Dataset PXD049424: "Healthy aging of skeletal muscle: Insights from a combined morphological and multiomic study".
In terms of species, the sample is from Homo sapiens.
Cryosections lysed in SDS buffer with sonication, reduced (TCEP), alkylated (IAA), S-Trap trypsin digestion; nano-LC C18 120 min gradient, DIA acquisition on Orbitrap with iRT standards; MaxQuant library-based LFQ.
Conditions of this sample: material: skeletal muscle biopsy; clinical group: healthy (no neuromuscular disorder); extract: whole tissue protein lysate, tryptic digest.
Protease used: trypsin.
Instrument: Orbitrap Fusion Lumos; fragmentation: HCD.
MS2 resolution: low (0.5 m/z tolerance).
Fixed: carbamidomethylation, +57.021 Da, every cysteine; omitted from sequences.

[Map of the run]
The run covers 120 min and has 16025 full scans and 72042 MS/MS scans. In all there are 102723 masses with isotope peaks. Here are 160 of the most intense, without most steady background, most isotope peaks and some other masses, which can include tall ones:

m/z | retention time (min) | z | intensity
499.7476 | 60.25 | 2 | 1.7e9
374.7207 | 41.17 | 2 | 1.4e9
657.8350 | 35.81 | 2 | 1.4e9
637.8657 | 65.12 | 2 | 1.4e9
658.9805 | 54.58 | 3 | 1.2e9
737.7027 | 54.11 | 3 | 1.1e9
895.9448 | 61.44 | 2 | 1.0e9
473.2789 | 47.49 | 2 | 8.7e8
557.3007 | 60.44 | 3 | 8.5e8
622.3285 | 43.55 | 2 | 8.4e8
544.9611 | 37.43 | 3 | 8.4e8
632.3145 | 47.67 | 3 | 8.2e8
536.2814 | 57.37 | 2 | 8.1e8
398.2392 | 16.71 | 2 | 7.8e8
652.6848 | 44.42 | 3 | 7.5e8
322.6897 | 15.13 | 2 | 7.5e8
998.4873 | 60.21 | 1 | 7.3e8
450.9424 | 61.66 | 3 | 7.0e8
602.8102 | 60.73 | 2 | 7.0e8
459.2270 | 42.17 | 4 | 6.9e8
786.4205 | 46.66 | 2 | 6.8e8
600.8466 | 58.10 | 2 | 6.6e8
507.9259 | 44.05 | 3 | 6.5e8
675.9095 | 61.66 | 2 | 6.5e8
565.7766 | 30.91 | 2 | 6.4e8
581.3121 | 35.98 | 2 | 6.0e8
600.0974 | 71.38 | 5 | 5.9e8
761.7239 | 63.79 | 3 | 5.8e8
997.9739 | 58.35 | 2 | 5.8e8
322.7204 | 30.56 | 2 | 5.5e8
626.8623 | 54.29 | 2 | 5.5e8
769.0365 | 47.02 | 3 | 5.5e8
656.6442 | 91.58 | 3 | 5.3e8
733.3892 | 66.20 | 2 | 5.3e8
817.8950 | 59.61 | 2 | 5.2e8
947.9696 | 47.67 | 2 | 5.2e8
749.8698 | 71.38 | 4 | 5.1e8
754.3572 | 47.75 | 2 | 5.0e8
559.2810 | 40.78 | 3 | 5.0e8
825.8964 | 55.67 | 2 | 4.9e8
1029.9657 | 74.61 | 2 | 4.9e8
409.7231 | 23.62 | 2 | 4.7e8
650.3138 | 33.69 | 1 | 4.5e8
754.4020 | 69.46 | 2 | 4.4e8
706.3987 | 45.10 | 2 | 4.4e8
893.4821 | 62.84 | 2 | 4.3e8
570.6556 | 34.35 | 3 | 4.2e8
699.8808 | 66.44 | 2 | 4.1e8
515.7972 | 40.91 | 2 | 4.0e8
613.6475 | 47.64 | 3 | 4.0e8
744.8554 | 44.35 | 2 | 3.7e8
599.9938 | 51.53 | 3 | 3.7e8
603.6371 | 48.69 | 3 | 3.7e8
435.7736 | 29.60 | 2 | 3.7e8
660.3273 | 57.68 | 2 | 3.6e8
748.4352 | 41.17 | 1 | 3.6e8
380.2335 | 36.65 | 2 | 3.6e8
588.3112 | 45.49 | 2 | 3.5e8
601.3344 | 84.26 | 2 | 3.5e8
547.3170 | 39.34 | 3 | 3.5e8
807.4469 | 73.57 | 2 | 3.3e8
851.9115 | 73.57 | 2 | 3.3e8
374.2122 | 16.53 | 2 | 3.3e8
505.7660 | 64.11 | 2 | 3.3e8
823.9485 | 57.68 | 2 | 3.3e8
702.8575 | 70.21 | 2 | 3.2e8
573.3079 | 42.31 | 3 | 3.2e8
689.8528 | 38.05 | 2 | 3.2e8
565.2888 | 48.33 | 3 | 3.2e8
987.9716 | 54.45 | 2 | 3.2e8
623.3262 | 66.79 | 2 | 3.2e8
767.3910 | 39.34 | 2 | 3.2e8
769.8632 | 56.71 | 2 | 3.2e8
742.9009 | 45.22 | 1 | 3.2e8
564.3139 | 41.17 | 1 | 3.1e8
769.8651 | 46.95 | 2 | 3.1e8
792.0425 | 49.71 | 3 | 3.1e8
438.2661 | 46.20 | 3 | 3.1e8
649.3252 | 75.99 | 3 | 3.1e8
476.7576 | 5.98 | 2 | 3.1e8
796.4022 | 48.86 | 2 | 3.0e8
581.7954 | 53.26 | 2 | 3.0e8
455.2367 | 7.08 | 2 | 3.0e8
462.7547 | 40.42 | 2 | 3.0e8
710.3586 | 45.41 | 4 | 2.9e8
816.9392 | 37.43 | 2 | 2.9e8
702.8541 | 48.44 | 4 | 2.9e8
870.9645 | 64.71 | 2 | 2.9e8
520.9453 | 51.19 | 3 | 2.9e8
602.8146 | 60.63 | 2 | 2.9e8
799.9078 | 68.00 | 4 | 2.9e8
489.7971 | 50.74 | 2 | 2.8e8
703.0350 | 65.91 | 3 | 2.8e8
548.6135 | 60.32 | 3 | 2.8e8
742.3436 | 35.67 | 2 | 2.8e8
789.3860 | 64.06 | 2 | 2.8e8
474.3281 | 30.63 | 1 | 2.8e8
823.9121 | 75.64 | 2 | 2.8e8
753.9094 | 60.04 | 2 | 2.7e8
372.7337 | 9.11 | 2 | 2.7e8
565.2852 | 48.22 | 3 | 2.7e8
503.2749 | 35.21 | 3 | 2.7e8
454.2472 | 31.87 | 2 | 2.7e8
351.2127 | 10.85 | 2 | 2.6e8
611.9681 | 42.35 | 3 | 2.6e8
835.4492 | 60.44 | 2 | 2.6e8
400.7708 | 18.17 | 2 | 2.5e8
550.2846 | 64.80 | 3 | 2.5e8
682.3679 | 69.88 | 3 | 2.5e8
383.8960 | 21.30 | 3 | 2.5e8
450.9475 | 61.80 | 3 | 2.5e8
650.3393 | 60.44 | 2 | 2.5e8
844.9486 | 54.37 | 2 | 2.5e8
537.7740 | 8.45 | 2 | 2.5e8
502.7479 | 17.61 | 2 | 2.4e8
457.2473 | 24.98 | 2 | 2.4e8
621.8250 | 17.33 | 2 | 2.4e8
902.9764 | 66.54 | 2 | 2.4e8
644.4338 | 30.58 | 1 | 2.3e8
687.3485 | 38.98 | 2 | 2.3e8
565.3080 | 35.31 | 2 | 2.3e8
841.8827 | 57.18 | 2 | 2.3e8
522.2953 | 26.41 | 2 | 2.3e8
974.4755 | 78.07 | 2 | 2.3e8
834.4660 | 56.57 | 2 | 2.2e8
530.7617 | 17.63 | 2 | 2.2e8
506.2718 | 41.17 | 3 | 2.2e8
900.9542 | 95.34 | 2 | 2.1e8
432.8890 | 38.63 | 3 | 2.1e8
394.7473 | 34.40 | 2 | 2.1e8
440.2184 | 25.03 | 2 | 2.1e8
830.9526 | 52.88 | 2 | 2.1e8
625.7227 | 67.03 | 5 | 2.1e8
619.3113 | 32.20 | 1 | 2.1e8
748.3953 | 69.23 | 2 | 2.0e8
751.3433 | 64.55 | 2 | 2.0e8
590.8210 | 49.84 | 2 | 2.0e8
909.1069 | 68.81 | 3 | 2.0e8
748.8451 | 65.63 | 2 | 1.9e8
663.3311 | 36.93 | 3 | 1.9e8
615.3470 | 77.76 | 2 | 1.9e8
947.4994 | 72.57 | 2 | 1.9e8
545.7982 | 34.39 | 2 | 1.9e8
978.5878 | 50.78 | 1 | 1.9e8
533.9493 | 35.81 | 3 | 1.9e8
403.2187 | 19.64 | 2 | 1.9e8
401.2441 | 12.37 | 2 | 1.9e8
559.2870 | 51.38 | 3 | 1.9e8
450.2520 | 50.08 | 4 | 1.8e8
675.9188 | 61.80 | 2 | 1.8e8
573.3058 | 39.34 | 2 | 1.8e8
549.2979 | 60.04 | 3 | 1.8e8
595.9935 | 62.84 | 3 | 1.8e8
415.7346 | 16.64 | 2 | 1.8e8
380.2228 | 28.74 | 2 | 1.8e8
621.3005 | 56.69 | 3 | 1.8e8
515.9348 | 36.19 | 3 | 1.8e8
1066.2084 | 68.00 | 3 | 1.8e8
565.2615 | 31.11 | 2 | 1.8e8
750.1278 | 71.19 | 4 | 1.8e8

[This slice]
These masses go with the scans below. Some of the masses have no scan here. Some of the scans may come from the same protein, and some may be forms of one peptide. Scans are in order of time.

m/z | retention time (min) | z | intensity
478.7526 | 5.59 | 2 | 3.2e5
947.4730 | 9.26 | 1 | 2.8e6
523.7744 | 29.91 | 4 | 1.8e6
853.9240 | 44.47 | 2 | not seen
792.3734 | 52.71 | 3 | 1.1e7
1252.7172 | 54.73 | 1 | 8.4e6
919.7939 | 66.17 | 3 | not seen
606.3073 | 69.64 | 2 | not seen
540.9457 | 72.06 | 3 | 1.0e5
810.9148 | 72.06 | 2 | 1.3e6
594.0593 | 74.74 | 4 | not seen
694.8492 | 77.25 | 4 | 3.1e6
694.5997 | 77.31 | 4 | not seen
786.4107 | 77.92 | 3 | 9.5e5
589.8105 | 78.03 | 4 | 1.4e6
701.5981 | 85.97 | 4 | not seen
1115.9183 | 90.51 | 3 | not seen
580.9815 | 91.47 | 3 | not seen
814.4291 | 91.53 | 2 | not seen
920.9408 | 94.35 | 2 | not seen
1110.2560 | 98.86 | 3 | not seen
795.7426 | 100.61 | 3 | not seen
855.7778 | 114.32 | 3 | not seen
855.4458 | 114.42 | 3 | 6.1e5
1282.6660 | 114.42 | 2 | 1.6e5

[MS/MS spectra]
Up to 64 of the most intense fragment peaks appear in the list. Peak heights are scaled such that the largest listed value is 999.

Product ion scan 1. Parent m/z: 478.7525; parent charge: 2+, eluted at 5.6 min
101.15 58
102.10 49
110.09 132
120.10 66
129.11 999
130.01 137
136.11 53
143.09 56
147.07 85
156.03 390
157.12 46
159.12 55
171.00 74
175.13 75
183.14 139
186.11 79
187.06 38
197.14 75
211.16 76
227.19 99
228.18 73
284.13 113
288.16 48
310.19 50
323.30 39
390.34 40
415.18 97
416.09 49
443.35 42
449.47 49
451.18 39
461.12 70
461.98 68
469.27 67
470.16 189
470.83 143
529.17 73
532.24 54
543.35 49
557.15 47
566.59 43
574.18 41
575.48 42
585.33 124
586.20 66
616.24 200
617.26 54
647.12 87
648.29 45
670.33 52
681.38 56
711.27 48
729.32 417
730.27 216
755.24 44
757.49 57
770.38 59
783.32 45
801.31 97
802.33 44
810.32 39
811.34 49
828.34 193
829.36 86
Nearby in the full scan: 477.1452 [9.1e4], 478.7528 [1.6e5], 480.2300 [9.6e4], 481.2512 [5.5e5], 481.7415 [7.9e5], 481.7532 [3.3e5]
Identified fragments: {"156.03": "y1", "227.19": "y2", "284.13": "y3", "415.18": "y4", "529.17": "y5", "616.24": "y6", "729.32": "y7", "828.34": "y8", "228.18": "b2", "801.31": "b8", "711.27": "y7-H2O", "810.32": "y8-H2O", "811.34": "y8-NH3", "211.16": "b2-NH3", "323.30": "b3-H2O", "783.32": "b8-H2O", "101.15": "a1", "110.09": "H immonium", "617.26": "y6 13C", "802.33": "b8 13C", "829.36": "y8 13C"}
Peptide: KVLSNMGAH - 99%
From: Troponin T, slow skeletal muscle (TNNT1, P13805)

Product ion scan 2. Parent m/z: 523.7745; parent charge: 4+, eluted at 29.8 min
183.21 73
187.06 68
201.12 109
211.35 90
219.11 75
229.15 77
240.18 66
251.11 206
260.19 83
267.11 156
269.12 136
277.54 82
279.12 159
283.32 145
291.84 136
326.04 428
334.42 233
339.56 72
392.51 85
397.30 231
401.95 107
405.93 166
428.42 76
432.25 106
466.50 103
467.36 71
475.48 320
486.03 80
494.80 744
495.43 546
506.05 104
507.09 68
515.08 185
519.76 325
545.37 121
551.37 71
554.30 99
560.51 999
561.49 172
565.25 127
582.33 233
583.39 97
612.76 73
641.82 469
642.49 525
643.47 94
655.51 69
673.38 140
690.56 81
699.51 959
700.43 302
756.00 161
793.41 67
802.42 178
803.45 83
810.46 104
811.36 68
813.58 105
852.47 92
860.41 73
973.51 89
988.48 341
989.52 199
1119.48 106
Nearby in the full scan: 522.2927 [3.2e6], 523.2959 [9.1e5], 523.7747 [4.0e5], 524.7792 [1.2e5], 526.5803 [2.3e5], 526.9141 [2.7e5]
Identified fragments: {"432.25": "y3", "545.37": "y4", "673.38": "y5", "802.42": "y6", "401.95": "y6++", "988.48": "y8", "494.80": "y8++", "1119.48": "y9", "560.51": "y9++", "641.82": "y10++", "428.42": "y10+++", "699.51": "y11++", "756.00": "y12++", "813.58": "y13++", "612.76": "y15+++", "582.33": "b5", "291.84": "b5++", "810.46": "b7", "405.93": "b7++", "551.37": "y9-H2O++", "240.18": "b2-NH3", "565.25": "b5-NH3", "793.41": "b7-NH3", "229.15": "a2", "326.04": "a3", "466.50": "y7++ or y11+++", "554.30": "a5 or b14+++", "973.51": "b8 or b16++", "583.39": "b5 13C", "803.45": "y6 13C", "811.36": "b7 13C", "989.52": "y8 13C"}
Peptide: KKPLDIDYMGEEQLREK - 99%
From: a variant or close relative of Troponin T, slow skeletal muscle (TNNT1, P13805)

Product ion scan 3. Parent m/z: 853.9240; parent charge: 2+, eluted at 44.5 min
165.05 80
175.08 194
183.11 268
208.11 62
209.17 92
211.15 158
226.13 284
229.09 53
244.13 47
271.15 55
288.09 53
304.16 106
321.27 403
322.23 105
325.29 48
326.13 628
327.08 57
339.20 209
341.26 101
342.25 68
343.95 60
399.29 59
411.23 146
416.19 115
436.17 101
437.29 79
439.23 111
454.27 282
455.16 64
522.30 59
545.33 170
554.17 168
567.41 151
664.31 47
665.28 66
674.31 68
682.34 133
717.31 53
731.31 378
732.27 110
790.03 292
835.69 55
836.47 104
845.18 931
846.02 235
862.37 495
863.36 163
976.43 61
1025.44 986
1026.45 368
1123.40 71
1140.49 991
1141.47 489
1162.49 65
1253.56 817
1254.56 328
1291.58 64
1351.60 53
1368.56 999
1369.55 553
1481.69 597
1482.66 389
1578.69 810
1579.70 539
Identified fragments: {"175.08": "y1", "288.09": "y2", "416.19": "y3", "545.33": "y4", "674.31": "y5", "731.31": "y6", "862.37": "y7", "1025.44": "y8", "1140.49": "y9", "1253.56": "y10", "1368.56": "y11", "1481.69": "y12", "1578.69": "y13", "790.03": "y13++", "226.13": "b2", "339.20": "b3", "454.27": "b4", "567.41": "b5", "682.34": "b6", "976.43": "b8", "1162.49": "b10", "1291.58": "b11", "271.15": "y2-NH3", "399.29": "y3-NH3", "1123.40": "y9-NH3", "1351.60": "y11-NH3", "208.11": "b2-H2O", "209.17": "b2-NH3", "321.27": "b3-H2O", "436.17": "b4-H2O", "664.31": "b6-H2O", "665.28": "b6-NH3", "845.18": "parent-H2O++", "455.16": "b4 13C", "732.27": "y6 13C", "863.36": "y7 13C", "1026.45": "y8 13C", "1141.47": "y9 13C", "1254.56": "y10 13C", "1369.55": "y11 13C", "1482.66": "y12 13C", "1579.70": "y13 13C"}
Peptide: KPLDIDYMGEEQLR - 99%
From: Troponin T, slow skeletal muscle (TNNT1, P13805)

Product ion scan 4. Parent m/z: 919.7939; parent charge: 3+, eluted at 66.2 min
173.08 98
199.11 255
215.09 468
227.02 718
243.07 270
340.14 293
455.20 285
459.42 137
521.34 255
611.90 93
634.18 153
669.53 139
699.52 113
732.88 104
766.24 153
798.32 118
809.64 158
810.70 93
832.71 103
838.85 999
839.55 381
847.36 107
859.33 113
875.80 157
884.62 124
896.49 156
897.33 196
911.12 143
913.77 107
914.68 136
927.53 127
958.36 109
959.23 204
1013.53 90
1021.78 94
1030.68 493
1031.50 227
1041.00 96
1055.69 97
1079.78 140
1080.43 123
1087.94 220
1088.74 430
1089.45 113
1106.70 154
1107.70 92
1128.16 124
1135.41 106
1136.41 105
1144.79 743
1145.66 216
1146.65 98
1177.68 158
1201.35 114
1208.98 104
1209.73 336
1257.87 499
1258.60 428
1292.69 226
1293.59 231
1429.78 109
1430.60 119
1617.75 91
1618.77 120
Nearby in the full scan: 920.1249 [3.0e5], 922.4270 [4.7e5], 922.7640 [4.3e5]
Identified fragments: {"521.34": "y4", "1106.70": "y10", "1177.68": "y11", "1292.69": "y12", "1429.78": "y13", "1617.75": "y15", "809.64": "y15++", "859.33": "y16++", "958.36": "y18++", "1030.68": "y20++", "1087.94": "y21++", "1144.79": "y22++", "1208.98": "y23++", "1257.87": "y24++", "838.85": "y24+++", "243.07": "b2", "340.14": "b3", "732.88": "b14++", "911.12": "b18-H2O++", "215.09": "a2", "913.77": "parent-H2O+++", "1107.70": "y10 13C", "1293.59": "y12 13C", "1430.60": "y13 13C"}
Peptide: IEPELDGSAQVTSHDASTNGLINFIK picked at isotope +1 - 65%; alternatively IEPELDGSAQ[+0.9840]VTSHDASTNGLINFIK - 10%; alternatively IEPELDGSAQVTSHDASTN[+0.9840]GLINFIK - 10%
From: Glucose-6-phosphate isomerase (GPI, P06744)

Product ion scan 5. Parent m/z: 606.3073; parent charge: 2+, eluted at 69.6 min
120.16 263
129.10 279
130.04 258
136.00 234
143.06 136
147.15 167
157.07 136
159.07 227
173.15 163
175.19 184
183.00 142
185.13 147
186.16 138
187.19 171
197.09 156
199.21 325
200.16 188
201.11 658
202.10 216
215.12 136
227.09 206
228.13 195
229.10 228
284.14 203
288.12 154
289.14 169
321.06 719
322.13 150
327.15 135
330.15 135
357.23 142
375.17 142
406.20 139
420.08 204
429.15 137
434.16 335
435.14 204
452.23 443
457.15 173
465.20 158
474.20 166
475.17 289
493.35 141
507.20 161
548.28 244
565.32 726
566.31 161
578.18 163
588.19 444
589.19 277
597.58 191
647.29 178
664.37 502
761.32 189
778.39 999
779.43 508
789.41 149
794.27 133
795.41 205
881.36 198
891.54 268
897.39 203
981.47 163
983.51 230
Identified fragments: {"175.19": "y1", "289.14": "y2", "452.23": "y3", "565.32": "y4", "664.37": "y5", "778.39": "y6", "891.54": "y7", "321.06": "b2", "434.16": "b3", "647.29": "b5", "157.07": "y1-H2O", "406.20": "a3", "548.28": "b4 or y4-NH3", "597.58": "parent-H2O++", "136.00": "Y immonium", "566.31": "y4 13C", "779.43": "y6 13C"}
Peptide: [+27.9949]-YEINVLYNR - 90%
From: Troponin T, slow skeletal muscle (TNNT1, P13805)

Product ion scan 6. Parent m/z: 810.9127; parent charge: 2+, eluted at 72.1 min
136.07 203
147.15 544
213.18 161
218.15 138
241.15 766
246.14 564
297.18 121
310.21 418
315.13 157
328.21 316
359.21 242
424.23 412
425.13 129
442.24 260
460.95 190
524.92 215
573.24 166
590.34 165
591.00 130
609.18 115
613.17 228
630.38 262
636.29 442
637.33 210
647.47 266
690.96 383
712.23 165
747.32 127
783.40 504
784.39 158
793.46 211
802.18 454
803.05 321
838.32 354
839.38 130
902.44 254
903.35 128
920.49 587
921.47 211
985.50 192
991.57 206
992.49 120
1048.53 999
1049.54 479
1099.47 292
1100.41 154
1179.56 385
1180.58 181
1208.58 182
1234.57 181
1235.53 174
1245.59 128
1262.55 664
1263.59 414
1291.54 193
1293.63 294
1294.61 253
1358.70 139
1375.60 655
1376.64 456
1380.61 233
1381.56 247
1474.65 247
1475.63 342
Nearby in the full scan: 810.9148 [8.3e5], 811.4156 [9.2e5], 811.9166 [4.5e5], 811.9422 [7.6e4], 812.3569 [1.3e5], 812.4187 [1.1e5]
Identified fragments: {"147.15": "y1", "246.14": "y2", "359.21": "y3", "636.29": "y6", "783.40": "y7", "920.49": "y8", "460.95": "y8++", "991.57": "y9", "1048.53": "y10", "524.92": "y10++", "1179.56": "y11", "590.34": "y11++", "1293.63": "y12", "647.47": "y12++", "1380.61": "y13", "690.96": "y13++", "747.32": "y14++", "241.15": "b2", "328.21": "b3", "442.24": "b4", "573.24": "b5", "630.38": "b6", "838.32": "b8", "985.50": "b9", "1099.47": "b11", "1262.55": "b12", "1375.60": "b13", "1474.65": "b14", "902.44": "y8-H2O", "310.21": "b3-H2O", "424.23": "b4-H2O", "613.17": "b6-NH3", "1245.59": "b12-NH3", "213.18": "a2", "1234.57": "a12", "802.18": "parent-H2O++", "136.07": "Y immonium", "637.33": "y6 13C", "784.39": "y7 13C", "839.38": "b8 13C", "903.35": "y8-H2O 13C", "921.47": "y8 13C", "992.49": "y9 13C", "1049.54": "y10 13C", "1100.41": "b11 13C", "1180.58": "y11 13C", "1263.59": "b12 13C", "1294.61": "y12 13C", "1376.64": "b13 13C", "1381.56": "y13 13C"}
Peptide: [+27.9949]-VLSNMGAHFGGYLVK - 85%
From: Troponin T, slow skeletal muscle (TNNT1, P13805)

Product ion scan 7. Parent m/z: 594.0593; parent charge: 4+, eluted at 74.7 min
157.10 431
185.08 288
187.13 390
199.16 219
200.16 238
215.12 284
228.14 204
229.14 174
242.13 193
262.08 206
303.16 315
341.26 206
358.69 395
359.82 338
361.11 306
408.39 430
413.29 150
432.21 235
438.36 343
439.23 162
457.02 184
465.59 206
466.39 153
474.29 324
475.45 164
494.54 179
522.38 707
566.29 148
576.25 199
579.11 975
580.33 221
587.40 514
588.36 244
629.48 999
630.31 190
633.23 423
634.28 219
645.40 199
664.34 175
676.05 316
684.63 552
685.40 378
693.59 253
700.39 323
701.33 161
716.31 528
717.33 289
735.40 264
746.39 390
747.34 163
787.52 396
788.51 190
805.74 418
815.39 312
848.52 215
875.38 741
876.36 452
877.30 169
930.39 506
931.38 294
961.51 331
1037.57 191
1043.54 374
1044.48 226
Identified fragments: {"303.16": "y2", "432.21": "y3", "716.31": "y5", "358.69": "y5++", "815.39": "y6", "408.39": "y6++", "930.39": "y7", "1043.54": "y8", "522.38": "y8++", "629.48": "y10++", "693.59": "y11++", "633.23": "b5", "746.39": "b6", "875.38": "b7", "438.36": "b7++", "157.10": "y1-H2O", "579.11": "y4 or y9++", "634.28": "b5 13C", "717.33": "y5 13C", "747.34": "b6 13C", "876.36": "b7 13C", "931.38": "y7 13C", "1044.48": "y8 13C"}
Peptide: M[+15.9949]EKDLLELQTLIDVHFEQR - 99%
From: Troponin T, slow skeletal muscle (TNNT1, P13805)

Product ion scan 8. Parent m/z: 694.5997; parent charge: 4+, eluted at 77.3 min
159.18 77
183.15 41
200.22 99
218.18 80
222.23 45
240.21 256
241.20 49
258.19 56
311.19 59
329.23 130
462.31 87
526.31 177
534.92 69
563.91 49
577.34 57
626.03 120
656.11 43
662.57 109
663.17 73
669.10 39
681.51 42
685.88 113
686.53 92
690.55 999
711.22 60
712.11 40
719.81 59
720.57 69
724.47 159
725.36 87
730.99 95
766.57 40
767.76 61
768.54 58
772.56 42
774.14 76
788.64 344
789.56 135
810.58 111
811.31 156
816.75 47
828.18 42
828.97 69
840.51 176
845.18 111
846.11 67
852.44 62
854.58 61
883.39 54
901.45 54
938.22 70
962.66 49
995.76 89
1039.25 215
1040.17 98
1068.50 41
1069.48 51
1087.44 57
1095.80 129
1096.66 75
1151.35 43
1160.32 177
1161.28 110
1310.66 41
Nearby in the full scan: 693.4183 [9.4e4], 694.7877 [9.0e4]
Identified fragments: {"218.18": "y2", "462.31": "y4", "577.34": "y5", "724.47": "y6", "852.44": "y7", "1068.50": "y9", "534.92": "y9++", "1310.66": "y11", "656.11": "y11++", "719.81": "y12++", "788.64": "y13++", "526.31": "y13+++", "845.18": "y14++", "938.22": "y15++", "626.03": "y15+++", "995.76": "y16++", "1039.25": "y17++", "1095.80": "y18++", "730.99": "y18+++", "1160.32": "y19++", "840.51": "y21+++", "258.19": "b2", "329.23": "b3", "901.45": "b8", "1087.44": "b9", "854.58": "b14++", "962.66": "b16++", "200.22": "y2-H2O", "240.21": "b2-H2O", "311.19": "b3-H2O", "681.51": "b6-H2O", "883.39": "b8-H2O", "1069.48": "b9-H2O", "690.55": "parent-H2O++++", "159.18": "W immonium", "725.36": "y6 13C"}
Peptide: EKAQELSDWIHQLESEKFDLMAK - 99%
From: Troponin T, slow skeletal muscle (TNNT1, P13805)

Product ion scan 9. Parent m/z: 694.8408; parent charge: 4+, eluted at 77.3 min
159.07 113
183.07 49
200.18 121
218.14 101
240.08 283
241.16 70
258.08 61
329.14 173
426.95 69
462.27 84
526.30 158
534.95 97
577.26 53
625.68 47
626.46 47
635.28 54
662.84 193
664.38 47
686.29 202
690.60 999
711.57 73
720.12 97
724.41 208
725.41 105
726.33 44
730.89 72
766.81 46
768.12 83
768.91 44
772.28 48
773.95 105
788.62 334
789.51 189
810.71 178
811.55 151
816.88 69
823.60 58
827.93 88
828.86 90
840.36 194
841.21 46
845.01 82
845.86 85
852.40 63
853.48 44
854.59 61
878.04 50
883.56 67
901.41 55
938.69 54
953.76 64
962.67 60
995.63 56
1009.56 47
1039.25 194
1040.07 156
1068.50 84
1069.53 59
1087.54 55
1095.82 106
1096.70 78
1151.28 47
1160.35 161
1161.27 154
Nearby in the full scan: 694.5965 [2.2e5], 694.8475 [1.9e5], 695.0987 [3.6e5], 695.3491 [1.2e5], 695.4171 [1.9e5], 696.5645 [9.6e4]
Against scan 8, the neutral mass is about 0.96 Da heavier. The peaks in common include scan 8's y4, y5, y6, y7, y9, y9++, y13++ and y15++.
Identified fragments: {"218.14": "y2", "462.27": "y4", "577.26": "y5", "724.41": "y6", "852.40": "y7", "426.95": "y7++", "1068.50": "y9", "534.95": "y9++", "788.62": "y13++", "938.69": "y15++", "258.08": "b2", "329.14": "b3", "901.41": "b8", "1087.54": "b9", "200.18": "y2-H2O", "240.08": "b2-H2O", "845.86": "y14++ or b14-H2O++", "690.60": "parent-H2O++++", "159.07": "W immonium", "725.41": "y6 13C", "853.48": "y7 13C"}
Peptide: EKAQELSDWIHQ[+0.9840]LESEKFDLMAK - 50%; alternatively EKAQELSDWIHQLESEKFDLMAK picked at isotope +1 - 40%
From: Troponin T, slow skeletal muscle (TNNT1, P13805)

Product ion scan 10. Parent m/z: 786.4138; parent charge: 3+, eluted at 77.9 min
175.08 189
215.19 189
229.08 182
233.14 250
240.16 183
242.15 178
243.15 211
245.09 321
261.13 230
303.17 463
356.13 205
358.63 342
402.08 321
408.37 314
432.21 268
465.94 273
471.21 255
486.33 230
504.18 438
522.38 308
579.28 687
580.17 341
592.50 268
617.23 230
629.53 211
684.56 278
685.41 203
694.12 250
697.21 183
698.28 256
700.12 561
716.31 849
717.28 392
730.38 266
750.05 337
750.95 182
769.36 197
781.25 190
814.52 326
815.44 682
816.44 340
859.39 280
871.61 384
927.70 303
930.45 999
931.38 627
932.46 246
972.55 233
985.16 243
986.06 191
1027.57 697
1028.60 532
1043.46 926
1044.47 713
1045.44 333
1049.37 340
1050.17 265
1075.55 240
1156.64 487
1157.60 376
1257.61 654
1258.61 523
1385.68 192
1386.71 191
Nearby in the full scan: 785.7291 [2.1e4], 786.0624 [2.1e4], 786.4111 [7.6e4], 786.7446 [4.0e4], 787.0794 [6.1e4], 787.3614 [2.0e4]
Relative to scan 7, the neutral mass is about 15.99 Da lighter. Recurring here: scan 7's y5, y5++, y6, y6++, y7, y8, y8++ and y10++. Moved by the same mass: that scan's b5 to 617.23, b6 to 730.38, b7 to 859.39.
Identified fragments: {"175.08": "y1", "303.17": "y2", "432.21": "y3", "579.28": "y4", "716.31": "y5", "358.63": "y5++", "815.44": "y6", "408.37": "y6++", "930.45": "y7", "465.94": "y7++", "1043.46": "y8", "522.38": "y8++", "1156.64": "y9", "1257.61": "y10", "629.53": "y10++", "1385.68": "y11", "750.05": "y12++", "814.52": "y13++", "927.70": "y15++", "985.16": "y16++", "1049.37": "y17++", "261.13": "b2", "504.18": "b4", "617.23": "b5", "730.38": "b6", "859.39": "b7", "972.55": "b8", "698.28": "y5-H2O", "684.56": "y11-H2O++", "243.15": "b2-H2O", "592.50": "b10-H2O++", "233.14": "a2", "580.17": "y4 13C", "717.28": "y5 13C", "816.44": "y6 13C", "931.38": "y7 13C", "1044.47": "y8 13C", "1157.60": "y9 13C", "1258.61": "y10 13C", "1386.71": "y11 13C"}
Peptide: MEKDLLELQTLIDVHFEQR - 99%
From: Troponin T, slow skeletal muscle (TNNT1, P13805)

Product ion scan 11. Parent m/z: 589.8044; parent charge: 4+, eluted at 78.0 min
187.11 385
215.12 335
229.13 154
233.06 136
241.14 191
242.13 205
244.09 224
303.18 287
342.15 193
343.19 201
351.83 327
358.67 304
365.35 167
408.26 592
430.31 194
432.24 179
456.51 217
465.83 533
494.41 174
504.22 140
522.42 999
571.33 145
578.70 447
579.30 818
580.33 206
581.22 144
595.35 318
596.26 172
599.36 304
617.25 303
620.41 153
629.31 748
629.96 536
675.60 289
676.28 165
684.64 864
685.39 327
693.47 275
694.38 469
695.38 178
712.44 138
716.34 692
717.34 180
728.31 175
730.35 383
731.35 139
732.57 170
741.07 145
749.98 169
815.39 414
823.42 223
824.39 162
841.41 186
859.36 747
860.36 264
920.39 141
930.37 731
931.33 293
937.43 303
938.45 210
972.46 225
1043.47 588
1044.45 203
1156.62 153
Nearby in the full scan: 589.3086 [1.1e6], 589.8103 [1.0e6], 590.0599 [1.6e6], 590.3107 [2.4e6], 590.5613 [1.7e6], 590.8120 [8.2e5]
Identified fragments: nothing assigned
Peptide: unassigned

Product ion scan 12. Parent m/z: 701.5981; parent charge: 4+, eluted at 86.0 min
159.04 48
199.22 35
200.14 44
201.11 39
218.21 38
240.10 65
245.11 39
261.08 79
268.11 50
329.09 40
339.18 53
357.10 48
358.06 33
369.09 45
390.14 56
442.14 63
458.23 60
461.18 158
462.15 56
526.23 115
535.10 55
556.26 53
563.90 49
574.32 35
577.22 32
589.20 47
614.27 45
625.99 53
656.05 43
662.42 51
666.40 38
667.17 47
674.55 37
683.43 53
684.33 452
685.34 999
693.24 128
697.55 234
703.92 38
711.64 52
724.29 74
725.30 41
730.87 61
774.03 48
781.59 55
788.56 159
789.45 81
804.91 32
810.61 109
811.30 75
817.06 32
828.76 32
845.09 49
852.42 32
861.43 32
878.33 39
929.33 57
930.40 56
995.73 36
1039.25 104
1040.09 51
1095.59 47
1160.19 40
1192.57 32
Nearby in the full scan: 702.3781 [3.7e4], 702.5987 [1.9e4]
Identified fragments: {"218.21": "y2", "577.22": "y5", "724.29": "y6", "852.42": "y7", "788.56": "y13++", "526.23": "y13+++", "845.09": "y14++", "1039.25": "y17++", "693.24": "y17+++", "1095.59": "y18++", "1160.19": "y19++", "357.10": "b3", "614.27": "b5", "929.33": "b8", "683.43": "b11++", "810.61": "y20-H2O+++", "268.11": "b2-H2O", "339.18": "b3-H2O", "329.09": "a3", "159.04": "W immonium", "725.30": "y6 13C"}
Peptide: [+27.9949]-EKAQELSDWIHQLESEKFDLMAK - 45%; alternatively EK[+27.9949]AQELSDWIHQLESEKFDLMAK - 35%
From: Troponin T, slow skeletal muscle (TNNT1, P13805), if the peptide is right

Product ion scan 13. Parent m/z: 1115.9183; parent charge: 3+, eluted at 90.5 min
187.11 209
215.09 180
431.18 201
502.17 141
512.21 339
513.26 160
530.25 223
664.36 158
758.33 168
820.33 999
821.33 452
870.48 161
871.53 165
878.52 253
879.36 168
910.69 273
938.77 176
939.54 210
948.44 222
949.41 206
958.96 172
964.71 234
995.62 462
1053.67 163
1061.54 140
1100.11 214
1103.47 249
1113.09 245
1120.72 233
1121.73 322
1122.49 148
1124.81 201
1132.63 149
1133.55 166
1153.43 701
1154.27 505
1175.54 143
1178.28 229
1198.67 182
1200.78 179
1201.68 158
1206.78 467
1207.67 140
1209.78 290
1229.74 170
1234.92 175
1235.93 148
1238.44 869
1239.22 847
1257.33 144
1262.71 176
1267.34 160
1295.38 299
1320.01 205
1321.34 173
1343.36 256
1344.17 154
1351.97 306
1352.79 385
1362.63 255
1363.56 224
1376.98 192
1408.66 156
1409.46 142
Identified fragments: {"820.33": "y8", "948.44": "y9", "1061.54": "y10", "1132.63": "y11", "1362.63": "y13", "938.77": "y18++", "1124.81": "y22++", "1153.43": "y23++", "1209.78": "y24++", "1238.44": "y25++", "1351.97": "y27++", "1408.66": "y28++", "215.09": "b2", "431.18": "b4", "530.25": "b5", "758.33": "b7", "871.53": "b8", "512.21": "b5-H2O", "187.11": "a2", "821.33": "y8 13C", "1363.56": "y13 13C"}
Peptide: TITDVIN[+0.9840]IGIGGSDLGPLM[+15.9949]VTEALKPYSSGGPR - 75%; alternatively TITDVINIGIGGSDLGPLM[+15.9949]VTEALKPYSSGGPR picked at isotope +1 - 5%
From: Glucose-6-phosphate isomerase (GPI, P06744)

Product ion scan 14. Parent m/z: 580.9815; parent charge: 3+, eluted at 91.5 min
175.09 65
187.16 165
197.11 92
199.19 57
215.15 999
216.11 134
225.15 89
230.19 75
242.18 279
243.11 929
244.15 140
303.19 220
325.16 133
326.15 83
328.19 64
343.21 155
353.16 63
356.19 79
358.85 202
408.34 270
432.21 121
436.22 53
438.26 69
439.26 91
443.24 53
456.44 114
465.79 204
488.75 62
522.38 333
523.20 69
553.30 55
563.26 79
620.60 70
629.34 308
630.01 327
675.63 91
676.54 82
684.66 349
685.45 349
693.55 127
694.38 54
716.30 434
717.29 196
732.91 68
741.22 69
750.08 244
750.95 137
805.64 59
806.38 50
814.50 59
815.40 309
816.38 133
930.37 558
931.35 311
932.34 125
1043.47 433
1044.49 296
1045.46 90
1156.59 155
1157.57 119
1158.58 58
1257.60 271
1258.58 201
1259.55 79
Compared with scan 10, this peptide measures about 616.30 Da lighter. Recurring here: scan 10's y7++, y8, y8++, y9, y10, y10++, y12++ and y13++. Moved by the same mass: that scan's b7 to 243.11 (b2 here), b8 to 356.19 (b3 here).
Identified fragments: {"175.09": "y1", "303.19": "y2", "432.21": "y3", "716.30": "y5", "358.85": "y5++", "815.40": "y6", "408.34": "y6++", "930.37": "y7", "465.79": "y7++", "1043.47": "y8", "522.38": "y8++", "1156.59": "y9", "1257.60": "y10", "629.34": "y10++", "693.55": "y11++", "750.08": "y12++", "814.50": "y13++", "243.11": "b2", "356.19": "b3", "225.15": "b2-H2O", "215.15": "a2", "328.19": "a3", "717.29": "y5 13C", "816.38": "y6 13C", "931.35": "y7 13C", "1044.49": "y8 13C", "1157.57": "y9 13C", "1258.58": "y10 13C"}
Peptide: LELQTLIDVHFEQR - 99%
From: Troponin T, slow skeletal muscle (TNNT1, P13805)

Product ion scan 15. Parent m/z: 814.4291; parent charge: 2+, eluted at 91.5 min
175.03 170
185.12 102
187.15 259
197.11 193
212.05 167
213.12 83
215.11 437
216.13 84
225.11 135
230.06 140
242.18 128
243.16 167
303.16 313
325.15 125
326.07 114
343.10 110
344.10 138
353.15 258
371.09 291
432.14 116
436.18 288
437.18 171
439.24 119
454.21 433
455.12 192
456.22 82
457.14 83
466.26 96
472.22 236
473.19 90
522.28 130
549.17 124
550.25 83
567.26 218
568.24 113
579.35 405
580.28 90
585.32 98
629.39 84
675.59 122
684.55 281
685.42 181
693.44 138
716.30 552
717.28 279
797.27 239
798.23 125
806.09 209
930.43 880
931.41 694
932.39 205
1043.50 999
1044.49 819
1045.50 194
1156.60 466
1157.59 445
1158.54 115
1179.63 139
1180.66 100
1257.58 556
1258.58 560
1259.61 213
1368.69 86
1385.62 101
Relative to scan 14, this peptide measures about 113.08 Da lighter. Shared peaks include that scan's y5, y7, y8, y8++, y9, y10, y10++ and y11++. Shifted by that mass: scan 14's b3 to 243.16 (b2 here).
Identified fragments: {"175.03": "y1", "303.16": "y2", "432.14": "y3", "579.35": "y4", "716.30": "y5", "930.43": "y7", "1043.50": "y8", "522.28": "y8++", "1156.60": "y9", "1257.58": "y10", "629.39": "y10++", "1385.62": "y11", "693.44": "y11++", "243.16": "b2", "371.09": "b3", "472.22": "b4", "585.32": "b5", "1368.69": "y11-NH3", "225.11": "b2-H2O", "353.15": "b3-H2O", "454.21": "b4-H2O", "567.26": "b5-H2O", "1179.63": "b10-NH3", "215.11": "a2", "343.10": "a3", "473.19": "b4 13C", "580.28": "y4 13C", "717.28": "y5 13C", "1044.49": "y8 13C", "1180.66": "b10-NH3 13C"}
Peptide: ELQTLIDVHFEQR - 99%
From: Troponin T, slow skeletal muscle (TNNT1, P13805)

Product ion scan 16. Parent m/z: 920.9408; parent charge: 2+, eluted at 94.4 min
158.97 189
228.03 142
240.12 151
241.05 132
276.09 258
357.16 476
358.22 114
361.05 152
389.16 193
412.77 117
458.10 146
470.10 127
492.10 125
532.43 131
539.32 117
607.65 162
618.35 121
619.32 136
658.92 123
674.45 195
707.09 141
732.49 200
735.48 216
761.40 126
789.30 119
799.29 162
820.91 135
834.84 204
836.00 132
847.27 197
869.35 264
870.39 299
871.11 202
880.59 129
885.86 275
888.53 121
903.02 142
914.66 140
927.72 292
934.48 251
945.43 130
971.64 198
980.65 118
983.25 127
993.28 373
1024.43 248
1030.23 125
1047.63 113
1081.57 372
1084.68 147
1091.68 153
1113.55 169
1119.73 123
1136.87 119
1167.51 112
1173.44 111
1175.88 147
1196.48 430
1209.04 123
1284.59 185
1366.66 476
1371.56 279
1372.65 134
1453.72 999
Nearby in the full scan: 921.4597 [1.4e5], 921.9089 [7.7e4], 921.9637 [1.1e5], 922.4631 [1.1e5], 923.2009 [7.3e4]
Identified fragments: {"276.09": "y2", "492.10": "y4", "870.39": "y7", "1284.59": "y10", "1371.56": "y11", "228.03": "b2", "357.16": "b3", "470.10": "b4", "158.97": "W immonium", "358.22": "b3 13C", "1372.65": "y11 13C"}
Peptide: [+27.9949]-AQELSDWIHQLESEK - 90%
From: Troponin T, slow skeletal muscle (TNNT1, P13805)

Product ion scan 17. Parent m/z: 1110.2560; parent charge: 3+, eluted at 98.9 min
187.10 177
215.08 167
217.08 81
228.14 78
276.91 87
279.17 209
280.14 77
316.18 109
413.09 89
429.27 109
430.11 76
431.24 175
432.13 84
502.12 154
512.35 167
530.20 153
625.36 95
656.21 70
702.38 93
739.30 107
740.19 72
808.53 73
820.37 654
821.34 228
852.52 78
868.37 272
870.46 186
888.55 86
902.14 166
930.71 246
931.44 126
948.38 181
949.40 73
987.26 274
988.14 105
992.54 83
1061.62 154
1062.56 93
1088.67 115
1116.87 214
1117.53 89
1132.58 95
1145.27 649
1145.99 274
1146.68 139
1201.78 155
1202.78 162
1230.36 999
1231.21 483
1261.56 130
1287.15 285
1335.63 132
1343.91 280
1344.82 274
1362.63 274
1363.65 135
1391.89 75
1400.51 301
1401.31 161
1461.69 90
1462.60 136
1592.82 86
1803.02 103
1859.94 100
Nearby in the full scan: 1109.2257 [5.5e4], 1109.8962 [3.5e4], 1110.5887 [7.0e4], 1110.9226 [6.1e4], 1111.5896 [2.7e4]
Identified fragments: {"820.37": "y8", "948.38": "y9", "1061.62": "y10", "1132.58": "y11", "1261.56": "y12", "1362.63": "y13", "1461.69": "y14", "1592.82": "y15", "1803.02": "y17", "902.14": "y17++", "1859.94": "y18", "930.71": "y18++", "987.26": "y19++", "1116.87": "y22++", "1145.27": "y23++", "1201.78": "y24++", "1230.36": "y25++", "1287.15": "y26++", "1343.91": "y27++", "1400.51": "y28++", "215.08": "b2", "316.18": "b3", "431.24": "b4", "530.20": "b5", "870.46": "b8", "228.14": "y5-H2O++", "931.44": "y9-NH3", "413.09": "b4-H2O", "625.36": "b6-H2O", "852.52": "b8-H2O", "187.10": "a2", "821.34": "y8 13C", "949.40": "y9 13C", "1062.56": "y10 13C", "1363.65": "y13 13C"}
Peptide: TITDVINIGIGGSDLGPLMVTEALKPYSSGGPR - 99%
From: Glucose-6-phosphate isomerase (GPI, P06744)

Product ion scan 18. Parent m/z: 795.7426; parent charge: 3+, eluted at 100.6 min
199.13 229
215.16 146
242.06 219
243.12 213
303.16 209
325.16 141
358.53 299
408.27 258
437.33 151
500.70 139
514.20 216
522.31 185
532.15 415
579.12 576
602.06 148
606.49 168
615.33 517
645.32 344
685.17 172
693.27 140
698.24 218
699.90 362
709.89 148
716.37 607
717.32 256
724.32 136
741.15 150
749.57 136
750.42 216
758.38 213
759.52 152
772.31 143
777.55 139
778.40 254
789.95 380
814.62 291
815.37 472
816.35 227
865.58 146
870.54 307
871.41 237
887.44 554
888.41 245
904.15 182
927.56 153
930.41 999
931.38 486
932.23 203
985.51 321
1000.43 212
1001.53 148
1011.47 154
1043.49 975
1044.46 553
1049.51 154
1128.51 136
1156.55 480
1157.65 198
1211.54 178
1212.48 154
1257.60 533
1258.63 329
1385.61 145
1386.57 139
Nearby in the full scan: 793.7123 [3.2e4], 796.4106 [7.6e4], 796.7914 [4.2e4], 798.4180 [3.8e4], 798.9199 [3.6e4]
Identified fragments: {"303.16": "y2", "716.37": "y5", "815.37": "y6", "408.27": "y6++", "930.41": "y7", "1043.49": "y8", "522.31": "y8++", "1156.55": "y9", "1257.60": "y10", "1385.61": "y11", "693.27": "y11++", "814.62": "y13++", "927.56": "y15++", "985.51": "y16++", "1049.51": "y17++", "699.90": "y17+++", "532.15": "b4", "645.32": "b5", "758.38": "b6", "887.44": "b7", "1000.43": "b8", "500.70": "b8++", "1128.51": "b9", "615.33": "b10++", "904.15": "b15++", "698.24": "y5-H2O", "514.20": "b4-H2O", "1211.54": "b10-H2O", "606.49": "b10-H2O++", "579.12": "y4 or y9++", "789.95": "parent-H2O+++", "717.32": "y5 13C", "816.35": "y6 13C", "888.41": "b7 13C", "931.38": "y7 13C", "1001.53": "b8 13C", "1044.46": "y8 13C", "1157.65": "y9 13C", "1212.48": "b10-H2O 13C", "1258.63": "y10 13C", "1386.57": "y11 13C"}
Peptide: [+27.9949]-MEKDLLELQTLIDVHFEQR - 30%
From: Troponin T, slow skeletal muscle (TNNT1, P13805), if the peptide is right

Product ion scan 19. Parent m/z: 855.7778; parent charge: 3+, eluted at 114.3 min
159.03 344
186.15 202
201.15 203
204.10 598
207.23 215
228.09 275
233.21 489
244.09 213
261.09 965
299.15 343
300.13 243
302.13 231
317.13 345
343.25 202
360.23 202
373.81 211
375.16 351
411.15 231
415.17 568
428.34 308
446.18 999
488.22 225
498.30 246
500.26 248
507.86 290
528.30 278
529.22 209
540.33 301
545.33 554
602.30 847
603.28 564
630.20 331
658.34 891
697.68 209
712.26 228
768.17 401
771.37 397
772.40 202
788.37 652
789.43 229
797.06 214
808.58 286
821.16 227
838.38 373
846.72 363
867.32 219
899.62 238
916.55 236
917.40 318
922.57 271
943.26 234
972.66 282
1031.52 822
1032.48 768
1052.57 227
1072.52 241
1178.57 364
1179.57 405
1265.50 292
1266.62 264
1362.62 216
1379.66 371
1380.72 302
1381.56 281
Identified fragments: {"204.10": "y2", "317.13": "y3", "446.18": "y4", "545.33": "y5", "602.30": "y6", "302.13": "y6++", "788.37": "y7", "916.55": "y8", "1031.52": "y9", "1178.57": "y10", "1265.50": "y11", "1379.66": "y12", "261.09": "b2", "360.23": "b3", "488.22": "b4", "658.34": "b6", "771.37": "b7", "1072.52": "b9", "186.15": "y2-H2O", "299.15": "y3-H2O", "1362.62": "y12-NH3", "233.21": "a2", "528.30": "y5-NH3 or b5-NH3", "159.03": "W immonium", "772.40": "b7 13C", "789.43": "y7 13C", "1266.62": "y11 13C", "1380.72": "y12 13C"}
Peptide: IFVQGIIWDINSFDQWGVELGK picked at isotope +1 - 90%
From: Glucose-6-phosphate isomerase (GPI, P06744)

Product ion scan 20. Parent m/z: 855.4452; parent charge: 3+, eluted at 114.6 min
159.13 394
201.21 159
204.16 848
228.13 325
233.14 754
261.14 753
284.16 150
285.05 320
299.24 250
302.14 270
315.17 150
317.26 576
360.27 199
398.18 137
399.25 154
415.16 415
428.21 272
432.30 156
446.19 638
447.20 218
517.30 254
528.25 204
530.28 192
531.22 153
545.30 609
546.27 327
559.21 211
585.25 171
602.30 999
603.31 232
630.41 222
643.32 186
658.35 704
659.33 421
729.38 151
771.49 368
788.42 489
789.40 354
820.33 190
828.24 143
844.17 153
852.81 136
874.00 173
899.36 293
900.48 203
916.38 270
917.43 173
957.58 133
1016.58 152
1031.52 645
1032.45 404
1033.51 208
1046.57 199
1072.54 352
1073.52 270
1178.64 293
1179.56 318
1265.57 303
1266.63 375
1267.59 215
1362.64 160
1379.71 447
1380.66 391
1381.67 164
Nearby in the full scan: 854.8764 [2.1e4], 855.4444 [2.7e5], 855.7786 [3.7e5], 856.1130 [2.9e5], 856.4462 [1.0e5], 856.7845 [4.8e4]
Identified fragments: {"204.16": "y2", "317.26": "y3", "446.19": "y4", "602.30": "y6", "788.42": "y7", "916.38": "y8", "1031.52": "y9", "1178.64": "y10", "1265.57": "y11", "1379.71": "y12", "261.14": "b2", "360.27": "b3", "658.35": "b6", "771.49": "b7", "957.58": "b8", "1072.54": "b9", "299.24": "y3-H2O", "428.21": "y4-H2O", "585.25": "y6-NH3", "899.36": "y8-NH3", "1362.64": "y12-NH3", "233.14": "a2", "517.30": "a5", "630.41": "a6", "528.25": "b5-NH3 or y5-NH3", "545.30": "y5 or b5", "159.13": "W immonium", "447.20": "y4 13C", "603.31": "y6 13C", "900.48": "y8-NH3 13C", "917.43": "y8 13C", "1032.45": "y9 13C", "1073.52": "b9 13C", "1380.66": "y12 13C"}
Peptide: IFVQGIIWDINSFDQWGVELGK - 99%
From: Glucose-6-phosphate isomerase (GPI, P06744)

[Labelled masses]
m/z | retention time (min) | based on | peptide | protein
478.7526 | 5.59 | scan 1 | KVLSNMGAH | TNNT1
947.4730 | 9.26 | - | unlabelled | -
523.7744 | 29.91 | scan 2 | KKPLDIDYMGEEQLREK | a variant or close relative of TNNT1
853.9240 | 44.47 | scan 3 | KPLDIDYMGEEQLR | TNNT1
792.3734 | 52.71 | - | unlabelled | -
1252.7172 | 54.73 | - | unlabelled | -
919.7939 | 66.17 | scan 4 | IEPELDGSAQVTSHDASTNGLINFIK picked at isotope +1 (modification uncertain) | GPI
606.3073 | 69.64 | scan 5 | [+27.9949]-YEINVLYNR | TNNT1
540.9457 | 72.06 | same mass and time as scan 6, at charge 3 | [+27.9949]-VLSNMGAHFGGYLVK | TNNT1
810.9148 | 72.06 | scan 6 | [+27.9949]-VLSNMGAHFGGYLVK | TNNT1
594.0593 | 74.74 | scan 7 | M[+15.9949]EKDLLELQTLIDVHFEQR | TNNT1
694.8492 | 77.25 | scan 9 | EKAQELSDWIHQ[+0.9840]LESEKFDLMAK (uncertain) | TNNT1
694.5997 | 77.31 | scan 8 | EKAQELSDWIHQLESEKFDLMAK | TNNT1
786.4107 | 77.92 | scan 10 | MEKDLLELQTLIDVHFEQR | TNNT1
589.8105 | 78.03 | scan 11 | unlabelled | -
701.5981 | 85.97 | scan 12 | [+27.9949]-EKAQELSDWIHQLESEKFDLMAK (only a guess) | TNNT1, if the peptide is right
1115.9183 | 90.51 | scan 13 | TITDVIN[+0.9840]IGIGGSDLGPLM[+15.9949]VTEALKPYSSGGPR (modification uncertain) | GPI
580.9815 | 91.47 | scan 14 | LELQTLIDVHFEQR | TNNT1
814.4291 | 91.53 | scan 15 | ELQTLIDVHFEQR | TNNT1
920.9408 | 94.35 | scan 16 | [+27.9949]-AQELSDWIHQLESEK | TNNT1
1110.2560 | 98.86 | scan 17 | TITDVINIGIGGSDLGPLMVTEALKPYSSGGPR | GPI
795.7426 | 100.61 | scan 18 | [+27.9949]-MEKDLLELQTLIDVHFEQR (only a guess) | TNNT1, if the peptide is right
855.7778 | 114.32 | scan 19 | IFVQGIIWDINSFDQWGVELGK picked at isotope +1 | GPI
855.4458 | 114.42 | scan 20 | IFVQGIIWDINSFDQWGVELGK | GPI
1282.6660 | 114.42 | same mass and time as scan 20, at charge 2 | IFVQGIIWDINSFDQWGVELGK | GPI

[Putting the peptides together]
- Scans 1, 2, 3, 5, 6, 7, 8, 9, 10, 14, 15 and 16: 10 peptides of Troponin T, slow skeletal muscle (TNNT1, P13805) or of its close relatives. Scans 12 and 18 may belong here too.
- Scans 4, 13, 17, 19 and 20: 3 peptides of Glucose-6-phosphate isomerase (GPI, P06744). These scans cover residues 148-180, 498-519 and 525-550 of its 558 residues.